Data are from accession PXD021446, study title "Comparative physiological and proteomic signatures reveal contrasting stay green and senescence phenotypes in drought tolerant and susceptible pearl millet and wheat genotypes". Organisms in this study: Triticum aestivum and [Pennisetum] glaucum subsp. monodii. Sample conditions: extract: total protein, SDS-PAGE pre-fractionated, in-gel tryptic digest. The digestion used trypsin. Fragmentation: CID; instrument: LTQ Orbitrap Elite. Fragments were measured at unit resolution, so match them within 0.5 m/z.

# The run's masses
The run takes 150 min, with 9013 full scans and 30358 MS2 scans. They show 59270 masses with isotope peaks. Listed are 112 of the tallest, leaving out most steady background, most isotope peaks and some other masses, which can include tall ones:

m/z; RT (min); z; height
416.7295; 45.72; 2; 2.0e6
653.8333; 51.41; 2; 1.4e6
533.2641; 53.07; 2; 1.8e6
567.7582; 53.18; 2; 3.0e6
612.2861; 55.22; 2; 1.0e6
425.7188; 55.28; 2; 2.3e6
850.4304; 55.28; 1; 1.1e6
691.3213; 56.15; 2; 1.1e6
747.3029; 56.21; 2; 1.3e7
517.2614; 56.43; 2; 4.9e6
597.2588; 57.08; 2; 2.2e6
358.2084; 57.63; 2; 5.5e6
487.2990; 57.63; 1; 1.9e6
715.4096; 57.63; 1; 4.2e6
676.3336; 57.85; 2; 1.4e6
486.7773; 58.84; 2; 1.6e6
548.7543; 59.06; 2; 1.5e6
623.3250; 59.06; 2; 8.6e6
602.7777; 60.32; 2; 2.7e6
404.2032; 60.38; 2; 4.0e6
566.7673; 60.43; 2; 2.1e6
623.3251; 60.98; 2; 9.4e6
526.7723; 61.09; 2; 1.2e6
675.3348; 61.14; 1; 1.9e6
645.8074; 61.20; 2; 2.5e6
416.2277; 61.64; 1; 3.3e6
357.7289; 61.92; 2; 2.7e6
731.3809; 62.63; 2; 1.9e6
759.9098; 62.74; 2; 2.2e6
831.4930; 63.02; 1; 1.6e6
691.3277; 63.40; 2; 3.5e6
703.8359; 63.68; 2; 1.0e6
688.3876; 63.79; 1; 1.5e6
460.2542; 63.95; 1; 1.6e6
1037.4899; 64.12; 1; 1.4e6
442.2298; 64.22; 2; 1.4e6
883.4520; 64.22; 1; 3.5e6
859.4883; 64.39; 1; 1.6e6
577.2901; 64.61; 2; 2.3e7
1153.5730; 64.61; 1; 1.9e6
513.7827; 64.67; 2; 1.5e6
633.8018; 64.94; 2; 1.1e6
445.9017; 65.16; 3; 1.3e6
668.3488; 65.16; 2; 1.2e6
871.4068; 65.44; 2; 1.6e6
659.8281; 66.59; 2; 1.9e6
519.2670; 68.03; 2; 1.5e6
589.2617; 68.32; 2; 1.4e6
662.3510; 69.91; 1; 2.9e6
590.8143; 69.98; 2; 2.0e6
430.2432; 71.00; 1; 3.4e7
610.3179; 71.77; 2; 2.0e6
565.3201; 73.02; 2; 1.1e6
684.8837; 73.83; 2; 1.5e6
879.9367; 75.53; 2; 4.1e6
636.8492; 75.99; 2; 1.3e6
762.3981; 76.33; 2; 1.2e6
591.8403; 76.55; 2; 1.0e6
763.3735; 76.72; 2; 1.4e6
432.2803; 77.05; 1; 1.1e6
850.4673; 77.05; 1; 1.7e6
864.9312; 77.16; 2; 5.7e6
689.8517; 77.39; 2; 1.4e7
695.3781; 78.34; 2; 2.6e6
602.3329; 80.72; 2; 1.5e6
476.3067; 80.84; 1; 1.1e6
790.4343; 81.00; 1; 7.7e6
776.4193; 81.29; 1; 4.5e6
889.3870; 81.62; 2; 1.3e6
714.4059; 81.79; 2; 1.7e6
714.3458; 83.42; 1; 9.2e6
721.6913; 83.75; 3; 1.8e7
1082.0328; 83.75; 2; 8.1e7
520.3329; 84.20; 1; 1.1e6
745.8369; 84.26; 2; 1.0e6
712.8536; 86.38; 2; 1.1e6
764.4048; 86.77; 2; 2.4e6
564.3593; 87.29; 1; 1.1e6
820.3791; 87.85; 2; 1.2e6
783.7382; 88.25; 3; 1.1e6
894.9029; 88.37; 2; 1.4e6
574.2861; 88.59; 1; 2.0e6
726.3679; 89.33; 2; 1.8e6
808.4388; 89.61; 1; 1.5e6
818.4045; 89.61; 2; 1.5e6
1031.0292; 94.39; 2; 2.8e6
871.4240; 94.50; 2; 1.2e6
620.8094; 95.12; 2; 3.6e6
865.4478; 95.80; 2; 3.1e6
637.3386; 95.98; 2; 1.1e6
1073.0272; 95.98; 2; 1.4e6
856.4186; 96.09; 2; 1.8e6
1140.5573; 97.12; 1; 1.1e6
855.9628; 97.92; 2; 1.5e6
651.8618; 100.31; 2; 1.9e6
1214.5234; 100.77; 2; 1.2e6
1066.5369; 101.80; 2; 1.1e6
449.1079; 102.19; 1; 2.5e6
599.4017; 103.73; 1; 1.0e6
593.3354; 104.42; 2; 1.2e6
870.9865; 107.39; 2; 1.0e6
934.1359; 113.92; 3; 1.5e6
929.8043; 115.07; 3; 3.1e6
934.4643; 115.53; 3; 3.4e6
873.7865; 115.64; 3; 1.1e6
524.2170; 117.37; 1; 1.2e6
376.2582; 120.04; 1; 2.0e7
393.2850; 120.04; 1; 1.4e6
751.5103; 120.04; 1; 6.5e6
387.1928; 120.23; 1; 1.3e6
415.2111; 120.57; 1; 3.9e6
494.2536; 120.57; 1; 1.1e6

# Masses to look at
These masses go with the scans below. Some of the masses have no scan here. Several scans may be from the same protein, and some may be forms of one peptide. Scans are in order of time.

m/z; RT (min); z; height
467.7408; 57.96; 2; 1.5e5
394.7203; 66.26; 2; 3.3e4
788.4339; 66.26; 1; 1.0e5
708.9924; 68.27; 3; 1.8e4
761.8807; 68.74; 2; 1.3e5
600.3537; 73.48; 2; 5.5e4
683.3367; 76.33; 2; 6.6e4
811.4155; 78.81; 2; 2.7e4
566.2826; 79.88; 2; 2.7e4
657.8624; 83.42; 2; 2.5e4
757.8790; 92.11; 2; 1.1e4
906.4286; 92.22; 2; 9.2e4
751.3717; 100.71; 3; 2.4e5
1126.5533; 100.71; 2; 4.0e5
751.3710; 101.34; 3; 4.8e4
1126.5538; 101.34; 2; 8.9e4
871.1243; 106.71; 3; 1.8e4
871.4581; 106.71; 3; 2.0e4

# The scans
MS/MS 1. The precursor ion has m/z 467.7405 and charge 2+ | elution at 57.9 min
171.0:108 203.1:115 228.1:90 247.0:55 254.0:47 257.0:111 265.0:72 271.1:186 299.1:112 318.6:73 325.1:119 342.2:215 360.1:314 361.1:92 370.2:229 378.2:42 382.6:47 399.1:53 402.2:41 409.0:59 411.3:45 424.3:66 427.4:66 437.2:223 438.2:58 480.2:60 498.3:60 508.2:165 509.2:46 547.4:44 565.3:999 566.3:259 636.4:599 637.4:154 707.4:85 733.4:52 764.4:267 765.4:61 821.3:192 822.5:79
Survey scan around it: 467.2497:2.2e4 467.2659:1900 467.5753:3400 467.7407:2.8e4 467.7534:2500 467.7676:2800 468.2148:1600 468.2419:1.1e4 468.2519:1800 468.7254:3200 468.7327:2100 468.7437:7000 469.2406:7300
Call: LGGAAGAFDR - 99%
From: PLAT domain-containing protein (LOC123058062, A0A3B6EGF0, Triticum aestivum)
Peak labels: 437.2 -> y3, 508.2 -> y4, 565.3 -> y5, 636.4 -> y6, 318.6 -> y6^2, 707.4 -> y7, 764.4 -> y8, 382.6 -> y8^2, 821.3 -> y9, 411.3 -> y9^2, 171.0 -> b2, 228.1 -> b3, 299.1 -> b4, 370.2 -> b5, 427.4 -> b6, 498.3 -> b7, 547.4 -> y5-H2O, 480.2 -> b7-H2O, 271.1 -> a4, 342.2 -> a5, 399.1 -> a6, 438.2 -> y3+i, 509.2 -> y4+i, 566.3 -> y5+i, 637.4 -> y6+i, 765.4 -> y8+i, 822.5 -> y9+i

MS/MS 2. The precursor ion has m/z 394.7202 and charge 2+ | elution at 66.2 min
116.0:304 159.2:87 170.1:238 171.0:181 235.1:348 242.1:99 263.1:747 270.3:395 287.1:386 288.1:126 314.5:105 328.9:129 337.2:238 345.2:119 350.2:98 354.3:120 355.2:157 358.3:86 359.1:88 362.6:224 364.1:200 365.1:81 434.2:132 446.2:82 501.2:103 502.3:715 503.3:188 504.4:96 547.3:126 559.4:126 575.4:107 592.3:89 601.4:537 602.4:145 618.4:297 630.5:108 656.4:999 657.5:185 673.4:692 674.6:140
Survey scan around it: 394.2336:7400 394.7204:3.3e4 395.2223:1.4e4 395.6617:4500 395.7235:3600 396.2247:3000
Call: VAALM[+15.9949]K[+43.0058]P - 90%
From: glutathione transferase (LOC100037523, Q9SP56, Triticum aestivum)
Peak labels: 116.0 -> y1, 287.1 -> y2, 434.2 -> y3, 547.3 -> y4, 618.4 -> y5, 345.2 -> y6^2, 242.1 -> b3, 355.2 -> b4, 502.3 -> b5, 673.4 -> b6, 337.2 -> b4-H2O or b6^2, 503.3 -> b5+i, 674.6 -> b6+i

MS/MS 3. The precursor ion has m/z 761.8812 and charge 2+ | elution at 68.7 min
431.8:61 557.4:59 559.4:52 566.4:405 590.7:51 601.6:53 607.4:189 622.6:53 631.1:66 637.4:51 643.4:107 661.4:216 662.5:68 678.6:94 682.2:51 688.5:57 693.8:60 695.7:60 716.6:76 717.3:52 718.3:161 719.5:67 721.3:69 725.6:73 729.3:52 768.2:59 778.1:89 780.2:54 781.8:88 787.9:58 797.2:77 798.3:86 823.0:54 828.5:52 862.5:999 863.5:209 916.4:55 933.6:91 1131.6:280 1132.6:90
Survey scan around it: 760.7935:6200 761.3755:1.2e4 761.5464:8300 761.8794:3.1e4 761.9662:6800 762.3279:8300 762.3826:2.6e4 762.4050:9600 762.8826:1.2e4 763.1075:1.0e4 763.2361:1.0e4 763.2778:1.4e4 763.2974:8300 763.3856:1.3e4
Call: VYEPTAPSAPSTFR - 90%
From: PLAT domain-containing protein (LOC123058062, A0A3B6EGF0, Triticum aestivum)
Peak labels: 607.4 -> y5, 678.6 -> y6, 862.5 -> y8, 431.8 -> y8^2, 933.6 -> y9, 1131.6 -> y11, 566.4 -> y11^2, 661.4 -> b6, 916.4 -> b9, 643.4 -> b6-H2O, 662.5 -> b6+i, 863.5 -> y8+i, 1132.6 -> y11+i

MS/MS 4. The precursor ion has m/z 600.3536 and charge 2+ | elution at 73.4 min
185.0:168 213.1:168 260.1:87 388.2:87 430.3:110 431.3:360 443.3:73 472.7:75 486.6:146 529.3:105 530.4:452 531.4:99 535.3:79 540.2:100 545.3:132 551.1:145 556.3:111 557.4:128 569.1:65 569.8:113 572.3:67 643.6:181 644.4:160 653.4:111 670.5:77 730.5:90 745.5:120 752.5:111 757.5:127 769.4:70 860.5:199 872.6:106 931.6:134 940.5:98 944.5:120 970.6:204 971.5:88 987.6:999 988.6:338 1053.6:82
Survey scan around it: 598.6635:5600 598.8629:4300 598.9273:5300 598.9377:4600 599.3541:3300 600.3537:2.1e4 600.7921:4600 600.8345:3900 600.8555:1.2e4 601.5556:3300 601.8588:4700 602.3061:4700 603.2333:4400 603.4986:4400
Call: VIDDNLVK[+43.0058]IK - 90%
From: glutathione transferase (LOC100037523, Q9SP56, Triticum aestivum)
Peak labels: 260.1 -> y2, 431.3 -> y3, 530.4 -> y4, 643.6 -> y5, 757.5 -> y6, 872.6 -> y7, 987.6 -> y8, 551.1 -> y9^2, 213.1 -> b2, 443.3 -> b4, 557.4 -> b5, 670.5 -> b6, 769.4 -> b7, 940.5 -> b8, 1053.6 -> b9, 970.6 -> y8-NH3, 540.2 -> b5-NH3, 653.4 -> b6-NH3, 752.5 -> b7-NH3, 529.3 -> a5, 531.4 -> y4+i, 971.5 -> y8-NH3+i, 988.6 -> y8+i

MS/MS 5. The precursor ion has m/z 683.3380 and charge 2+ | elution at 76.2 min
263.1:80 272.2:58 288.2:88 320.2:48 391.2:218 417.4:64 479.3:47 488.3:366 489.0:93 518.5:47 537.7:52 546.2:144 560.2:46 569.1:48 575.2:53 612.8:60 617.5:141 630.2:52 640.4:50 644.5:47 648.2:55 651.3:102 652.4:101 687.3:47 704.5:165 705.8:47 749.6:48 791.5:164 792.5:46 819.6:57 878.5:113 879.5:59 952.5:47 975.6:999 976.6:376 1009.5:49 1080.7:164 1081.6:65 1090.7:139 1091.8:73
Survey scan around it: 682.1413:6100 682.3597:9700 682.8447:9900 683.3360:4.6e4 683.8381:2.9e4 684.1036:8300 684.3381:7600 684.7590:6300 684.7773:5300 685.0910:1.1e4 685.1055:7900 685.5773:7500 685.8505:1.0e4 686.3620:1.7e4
Call: AGFDPSSSSLEIR - 99%
From: pyridoxal kinase (LOC543378, A0A3B6KCS6, Triticum aestivum)
Peak labels: 288.2 -> y2, 417.4 -> y3, 617.5 -> y5, 704.5 -> y6, 791.5 -> y7, 878.5 -> y8, 975.6 -> y9, 1090.7 -> y10, 546.2 -> y10^2, 391.2 -> b4, 488.3 -> b5, 575.2 -> b6, 479.3 -> y9-H2O^2, 792.5 -> y7+i, 879.5 -> y8+i, 976.6 -> y9+i, 1091.8 -> y10+i

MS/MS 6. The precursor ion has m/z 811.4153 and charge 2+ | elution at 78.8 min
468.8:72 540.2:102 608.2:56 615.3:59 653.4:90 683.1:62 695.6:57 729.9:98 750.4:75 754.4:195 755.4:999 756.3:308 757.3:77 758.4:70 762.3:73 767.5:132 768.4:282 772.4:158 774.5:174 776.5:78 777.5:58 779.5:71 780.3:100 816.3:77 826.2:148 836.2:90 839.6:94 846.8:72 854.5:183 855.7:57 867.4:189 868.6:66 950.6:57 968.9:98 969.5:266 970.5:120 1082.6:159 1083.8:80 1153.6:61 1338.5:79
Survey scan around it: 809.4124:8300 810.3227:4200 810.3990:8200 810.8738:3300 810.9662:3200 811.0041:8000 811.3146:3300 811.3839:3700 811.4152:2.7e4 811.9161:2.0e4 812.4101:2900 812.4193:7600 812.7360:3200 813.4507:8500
Call: YYAAAIDVPGPEVTR - 90%
From: cyanoalanine nitrilase (CFC21_092939, A0A9R1MUR5, Triticum aestivum)
Peak labels: 755.4 -> y7, 854.5 -> y8, 969.5 -> y9, 1082.6 -> y10, 1153.6 -> y11, 729.9 -> y14^2, 540.2 -> b5, 653.4 -> b6, 768.4 -> b7, 867.4 -> b8, 750.4 -> b7-H2O, 756.3 -> y7+i, 855.7 -> y8+i, 868.6 -> b8+i, 970.5 -> y9+i, 1083.8 -> y10+i

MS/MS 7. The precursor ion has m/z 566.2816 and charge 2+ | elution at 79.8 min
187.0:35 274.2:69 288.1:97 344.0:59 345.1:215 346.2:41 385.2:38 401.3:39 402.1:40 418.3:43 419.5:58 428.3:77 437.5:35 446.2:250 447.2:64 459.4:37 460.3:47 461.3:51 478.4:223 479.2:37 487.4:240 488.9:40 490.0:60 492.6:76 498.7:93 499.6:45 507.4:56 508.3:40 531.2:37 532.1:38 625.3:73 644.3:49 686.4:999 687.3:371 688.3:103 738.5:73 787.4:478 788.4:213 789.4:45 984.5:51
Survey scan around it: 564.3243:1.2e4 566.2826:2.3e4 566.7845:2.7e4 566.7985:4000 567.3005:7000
Call: TGWTPEWVR - 99%
From: PLAT domain-containing protein (LOC123058062, A0A3B6EGF0, Triticum aestivum)
Peak labels: 274.2 -> y2, 460.3 -> y3, 686.4 -> y5, 787.4 -> y6, 487.4 -> y7^2, 345.1 -> b3, 446.2 -> b4, 478.4 -> y7-H2O^2, 418.3 -> a4, 644.3 -> a6, 447.2 -> b4+i, 687.3 -> y5+i, 788.4 -> y6+i

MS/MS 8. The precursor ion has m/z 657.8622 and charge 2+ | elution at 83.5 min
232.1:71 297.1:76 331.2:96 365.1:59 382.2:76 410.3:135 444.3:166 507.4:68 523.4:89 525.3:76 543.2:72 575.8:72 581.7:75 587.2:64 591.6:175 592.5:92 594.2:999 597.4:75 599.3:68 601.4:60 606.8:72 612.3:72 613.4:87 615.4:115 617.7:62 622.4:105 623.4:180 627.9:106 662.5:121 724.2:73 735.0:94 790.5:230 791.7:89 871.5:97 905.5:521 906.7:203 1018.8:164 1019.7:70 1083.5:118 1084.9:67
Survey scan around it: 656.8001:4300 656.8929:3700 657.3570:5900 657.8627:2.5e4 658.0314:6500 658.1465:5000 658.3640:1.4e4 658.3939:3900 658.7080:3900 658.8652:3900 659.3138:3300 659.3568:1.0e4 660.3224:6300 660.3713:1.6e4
Call: AGPALDQAFLVGR - 99%
From: Ammonium transporter (CFC21_074800, A0A9R1HP42, Triticum aestivum)
Peak labels: 232.1 -> y2, 331.2 -> y3, 444.3 -> y4, 662.5 -> y6, 790.5 -> y7, 905.5 -> y8, 1018.8 -> y9, 594.2 -> y11^2, 622.4 -> y12^2, 297.1 -> b4, 410.3 -> b5, 525.3 -> b6, 871.5 -> b9, 1083.5 -> b11, 613.4 -> y12-H2O^2, 507.4 -> b6-H2O, 382.2 -> a5, 791.7 -> y7+i, 906.7 -> y8+i, 1019.7 -> y9+i

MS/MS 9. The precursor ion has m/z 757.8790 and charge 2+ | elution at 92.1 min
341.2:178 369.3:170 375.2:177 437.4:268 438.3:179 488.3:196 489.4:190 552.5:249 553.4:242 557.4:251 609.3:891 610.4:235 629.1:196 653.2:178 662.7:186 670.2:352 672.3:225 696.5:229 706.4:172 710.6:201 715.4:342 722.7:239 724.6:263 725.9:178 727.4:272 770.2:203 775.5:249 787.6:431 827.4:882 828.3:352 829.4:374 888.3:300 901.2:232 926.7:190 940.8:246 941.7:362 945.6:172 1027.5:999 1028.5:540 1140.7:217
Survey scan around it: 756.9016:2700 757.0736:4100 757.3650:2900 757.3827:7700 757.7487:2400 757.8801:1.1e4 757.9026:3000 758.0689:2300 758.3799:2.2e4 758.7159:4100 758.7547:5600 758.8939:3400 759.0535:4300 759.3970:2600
Call: TSDAISLAFGDVYR - 99%
From: PLAT domain-containing protein (LOC123058062, A0A3B6EGF0, Triticum aestivum)
Peak labels: 437.4 -> y3, 552.5 -> y4, 609.3 -> y5, 827.4 -> y7, 940.8 -> y8, 1027.5 -> y9, 1140.7 -> y10, 375.2 -> b4, 488.3 -> b5, 557.4 -> b6-H2O, 945.6 -> b10-H2O, 610.4 -> y5+i, 828.3 -> y7+i, 1028.5 -> y9+i

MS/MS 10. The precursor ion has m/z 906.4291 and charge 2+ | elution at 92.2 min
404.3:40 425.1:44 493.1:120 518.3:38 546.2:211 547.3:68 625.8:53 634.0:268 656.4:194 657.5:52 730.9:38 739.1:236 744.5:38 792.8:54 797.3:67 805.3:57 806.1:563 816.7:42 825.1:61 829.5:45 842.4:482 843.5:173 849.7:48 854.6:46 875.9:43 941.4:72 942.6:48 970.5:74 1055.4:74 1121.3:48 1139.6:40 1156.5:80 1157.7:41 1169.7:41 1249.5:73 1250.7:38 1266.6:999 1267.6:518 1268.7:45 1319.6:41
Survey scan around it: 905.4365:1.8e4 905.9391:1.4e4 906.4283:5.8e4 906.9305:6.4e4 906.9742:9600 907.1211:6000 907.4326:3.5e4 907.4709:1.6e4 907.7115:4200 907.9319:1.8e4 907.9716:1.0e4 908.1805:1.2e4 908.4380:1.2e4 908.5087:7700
Call: YGDPLPNNVWYGFNR - 99%
From: PLAT domain-containing protein (LOC123058062, A0A3B6EGF0, Triticum aestivum)
Peak labels: 493.1 -> y4, 656.4 -> y5, 842.4 -> y6, 941.4 -> y7, 1055.4 -> y8, 1266.6 -> y10, 634.0 -> y10^2, 739.1 -> y12^2, 825.1 -> y14^2, 546.2 -> b5, 970.5 -> b9, 1156.5 -> b10, 1319.6 -> b11, 1249.5 -> y10-NH3, 1139.6 -> b10-NH3, 518.3 -> a5, 547.3 -> b5+i, 657.5 -> y5+i, 843.5 -> y6+i, 942.6 -> y7+i, 1157.7 -> b10+i, 1267.6 -> y10+i

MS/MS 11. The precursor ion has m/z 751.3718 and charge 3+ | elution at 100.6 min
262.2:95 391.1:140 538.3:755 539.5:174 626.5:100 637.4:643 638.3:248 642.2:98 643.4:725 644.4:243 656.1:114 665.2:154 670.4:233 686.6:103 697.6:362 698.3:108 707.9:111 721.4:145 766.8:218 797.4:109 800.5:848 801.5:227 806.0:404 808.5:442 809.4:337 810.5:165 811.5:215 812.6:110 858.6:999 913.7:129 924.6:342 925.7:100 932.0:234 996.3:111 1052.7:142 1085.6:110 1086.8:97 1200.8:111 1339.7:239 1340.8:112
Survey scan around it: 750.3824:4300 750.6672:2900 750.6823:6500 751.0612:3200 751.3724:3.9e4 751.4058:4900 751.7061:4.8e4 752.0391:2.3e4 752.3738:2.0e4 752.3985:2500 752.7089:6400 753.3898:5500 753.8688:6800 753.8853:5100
Call: NPFGQVPALQDGDLYVFESR - 99%
From: glutathione transferase (LOC100037523, Q9SP56, Triticum aestivum)
Peak labels: 262.2 -> y2, 391.1 -> y3, 538.3 -> y4, 637.4 -> y5, 800.5 -> y6, 913.7 -> y7, 1085.6 -> y9, 665.2 -> y11^2, 721.4 -> y12^2, 643.4 -> b6, 811.5 -> b8, 924.6 -> b9, 1052.7 -> b10, 1339.7 -> b13, 670.4 -> b13^2, 808.5 -> b15^2, 996.3 -> b18^2, 656.1 -> y11-H2O^2, 626.5 -> b6-NH3, 539.5 -> y4+i, 638.3 -> y5+i, 644.4 -> b6+i, 801.5 -> y6+i, 812.6 -> b8+i, 925.7 -> b9+i, 1340.8 -> b13+i

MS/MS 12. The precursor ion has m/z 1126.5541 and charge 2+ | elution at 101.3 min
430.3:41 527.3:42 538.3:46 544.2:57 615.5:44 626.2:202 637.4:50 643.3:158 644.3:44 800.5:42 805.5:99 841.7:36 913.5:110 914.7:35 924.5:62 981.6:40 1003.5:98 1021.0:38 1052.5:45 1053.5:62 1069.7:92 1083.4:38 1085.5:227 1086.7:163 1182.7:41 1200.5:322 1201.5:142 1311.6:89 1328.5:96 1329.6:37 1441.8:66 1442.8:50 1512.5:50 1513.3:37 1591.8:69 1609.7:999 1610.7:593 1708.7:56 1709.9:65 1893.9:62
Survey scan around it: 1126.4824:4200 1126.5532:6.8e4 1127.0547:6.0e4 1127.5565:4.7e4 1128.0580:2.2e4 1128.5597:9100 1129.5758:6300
The same neutral mass as scan 11, at another charge. Recurring here: scan 11's b6, b9, b10, y4, y5, y6, y7 and y9.
Call: NPFGQVPALQDGDLYVFESR - 99%
From: glutathione transferase (LOC100037523, Q9SP56, Triticum aestivum)
Peak labels: 538.3 -> y4, 637.4 -> y5, 800.5 -> y6, 913.5 -> y7, 1085.5 -> y9, 1200.5 -> y10, 1328.5 -> y11, 1441.8 -> y12, 1512.5 -> y13, 1609.7 -> y14, 805.5 -> y14^2, 1708.7 -> y15, 1893.9 -> y17, 1021.0 -> y18^2, 1069.7 -> y19^2, 544.2 -> b5, 643.3 -> b6, 924.5 -> b9, 1052.5 -> b10, 1182.7 -> y10-H2O, 1591.8 -> y14-H2O, 527.3 -> b5-NH3, 626.2 -> b6-NH3, 1311.6 -> y11-NH3 or a13, 644.3 -> b6+i, 914.7 -> y7+i, 1201.5 -> y10+i, 1329.6 -> y11+i, 1442.8 -> y12+i, 1610.7 -> y14+i, 1709.9 -> y15+i

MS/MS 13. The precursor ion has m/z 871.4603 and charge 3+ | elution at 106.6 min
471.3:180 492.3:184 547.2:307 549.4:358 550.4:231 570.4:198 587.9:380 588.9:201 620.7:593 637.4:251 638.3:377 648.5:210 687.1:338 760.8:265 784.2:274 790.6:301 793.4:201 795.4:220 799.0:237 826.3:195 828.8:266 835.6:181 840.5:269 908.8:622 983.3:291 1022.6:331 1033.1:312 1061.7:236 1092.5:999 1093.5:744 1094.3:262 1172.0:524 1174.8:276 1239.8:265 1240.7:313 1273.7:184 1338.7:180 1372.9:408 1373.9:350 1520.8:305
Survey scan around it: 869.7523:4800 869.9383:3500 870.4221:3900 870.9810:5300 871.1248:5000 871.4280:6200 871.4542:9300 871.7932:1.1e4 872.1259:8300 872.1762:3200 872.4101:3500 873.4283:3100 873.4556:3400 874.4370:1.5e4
Call: LIAEAAGYGSQLVVFPEAFVGGYPR at M+1 - 90%
From: cyanoalanine nitrilase (CFC21_092939, A0A9R1MUR5, Triticum aestivum)
Peak labels: 492.3 -> y4, 549.4 -> y5, 648.5 -> y6, 795.4 -> y7, 1092.5 -> y10, 1239.8 -> y11, 620.7 -> y11^2, 1338.7 -> y12, 1061.7 -> b11, 1174.8 -> b12, 587.9 -> b12^2, 1273.7 -> b13, 637.4 -> b13^2, 1372.9 -> b14, 687.1 -> b14^2, 760.8 -> b15^2, 1093.5 -> y10+i, 1373.9 -> b14+i

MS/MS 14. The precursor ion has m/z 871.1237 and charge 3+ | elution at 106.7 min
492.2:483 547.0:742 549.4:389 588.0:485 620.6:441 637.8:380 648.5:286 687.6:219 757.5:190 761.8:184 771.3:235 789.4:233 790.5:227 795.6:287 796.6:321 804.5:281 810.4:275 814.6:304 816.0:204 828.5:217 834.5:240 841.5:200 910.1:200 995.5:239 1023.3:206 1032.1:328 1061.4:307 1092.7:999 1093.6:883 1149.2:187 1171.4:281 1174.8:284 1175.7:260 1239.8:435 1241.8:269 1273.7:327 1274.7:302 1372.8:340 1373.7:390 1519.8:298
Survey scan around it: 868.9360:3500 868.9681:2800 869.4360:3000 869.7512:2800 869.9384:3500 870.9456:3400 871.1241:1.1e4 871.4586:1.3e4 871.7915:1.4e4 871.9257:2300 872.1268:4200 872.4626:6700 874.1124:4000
Call: LIAEAAGYGSQLVVFPEAFVGGYPR - 90%
From: cyanoalanine nitrilase (CFC21_092939, A0A9R1MUR5, Triticum aestivum)
Peak labels: 492.2 -> y4, 549.4 -> y5, 648.5 -> y6, 795.6 -> y7, 995.5 -> y9, 1092.7 -> y10, 547.0 -> y10^2, 1239.8 -> y11, 620.6 -> y11^2, 789.4 -> b8, 1174.8 -> b12, 588.0 -> b12^2, 1273.7 -> b13, 637.8 -> b13^2, 1372.8 -> b14, 1519.8 -> b15, 1032.1 -> b20^2, 828.5 -> b9-H2O, 1023.3 -> b20-H2O^2, 1175.7 -> b12+i, 1274.7 -> b13+i

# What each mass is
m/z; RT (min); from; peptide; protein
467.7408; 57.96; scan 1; LGGAAGAFDR; PLAT domain-containing protein (A0A3B6EGF0)
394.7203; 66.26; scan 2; VAALM[+15.9949]K[+43.0058]P; glutathione transferase (Q9SP56)
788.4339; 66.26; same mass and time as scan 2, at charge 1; VAALM[+15.9949]K[+43.0058]P; glutathione transferase (Q9SP56)
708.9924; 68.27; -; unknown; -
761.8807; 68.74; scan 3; VYEPTAPSAPSTFR; PLAT domain-containing protein (A0A3B6EGF0)
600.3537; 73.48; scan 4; VIDDNLVK[+43.0058]IK; glutathione transferase (Q9SP56)
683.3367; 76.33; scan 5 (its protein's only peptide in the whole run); AGFDPSSSSLEIR; pyridoxal kinase (A0A3B6KCS6) (rests on one peptide)
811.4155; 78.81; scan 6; YYAAAIDVPGPEVTR; cyanoalanine nitrilase (A0A9R1MUR5)
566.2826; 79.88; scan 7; TGWTPEWVR; PLAT domain-containing protein (A0A3B6EGF0)
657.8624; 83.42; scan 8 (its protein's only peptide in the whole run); AGPALDQAFLVGR; Ammonium transporter (A0A9R1HP42) (rests on one peptide)
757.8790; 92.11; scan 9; TSDAISLAFGDVYR; PLAT domain-containing protein (A0A3B6EGF0)
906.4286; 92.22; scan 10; YGDPLPNNVWYGFNR; PLAT domain-containing protein (A0A3B6EGF0)
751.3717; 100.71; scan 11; NPFGQVPALQDGDLYVFESR; glutathione transferase (Q9SP56)
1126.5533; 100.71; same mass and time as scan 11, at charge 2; NPFGQVPALQDGDLYVFESR; glutathione transferase (Q9SP56)
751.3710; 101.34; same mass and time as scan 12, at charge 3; NPFGQVPALQDGDLYVFESR; glutathione transferase (Q9SP56)
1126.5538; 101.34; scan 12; NPFGQVPALQDGDLYVFESR; glutathione transferase (Q9SP56)
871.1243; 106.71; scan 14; LIAEAAGYGSQLVVFPEAFVGGYPR; cyanoalanine nitrilase (A0A9R1MUR5)
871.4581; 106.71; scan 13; LIAEAAGYGSQLVVFPEAFVGGYPR at M+1; cyanoalanine nitrilase (A0A9R1MUR5)

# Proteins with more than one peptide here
- Scans 1, 3, 7, 9 and 10: 5 peptides of PLAT domain-containing protein (LOC123058062, A0A3B6EGF0, Triticum aestivum). These scans cover residues 75-88, 96-105 and 132-169 of its 194 residues.
- Scans 2, 4, 11 and 12: 3 peptides of glutathione transferase (LOC100037523, Q9SP56, Triticum aestivum). These scans cover residues 50-69, 131-140 and 206-212 of its 212 residues.
- Scans 6, 13 and 14: 2 peptides of cyanoalanine nitrilase (CFC21_092939, A0A9R1MUR5, Triticum aestivum). These scans cover residues 54-78 and 104-118 of its 360 residues.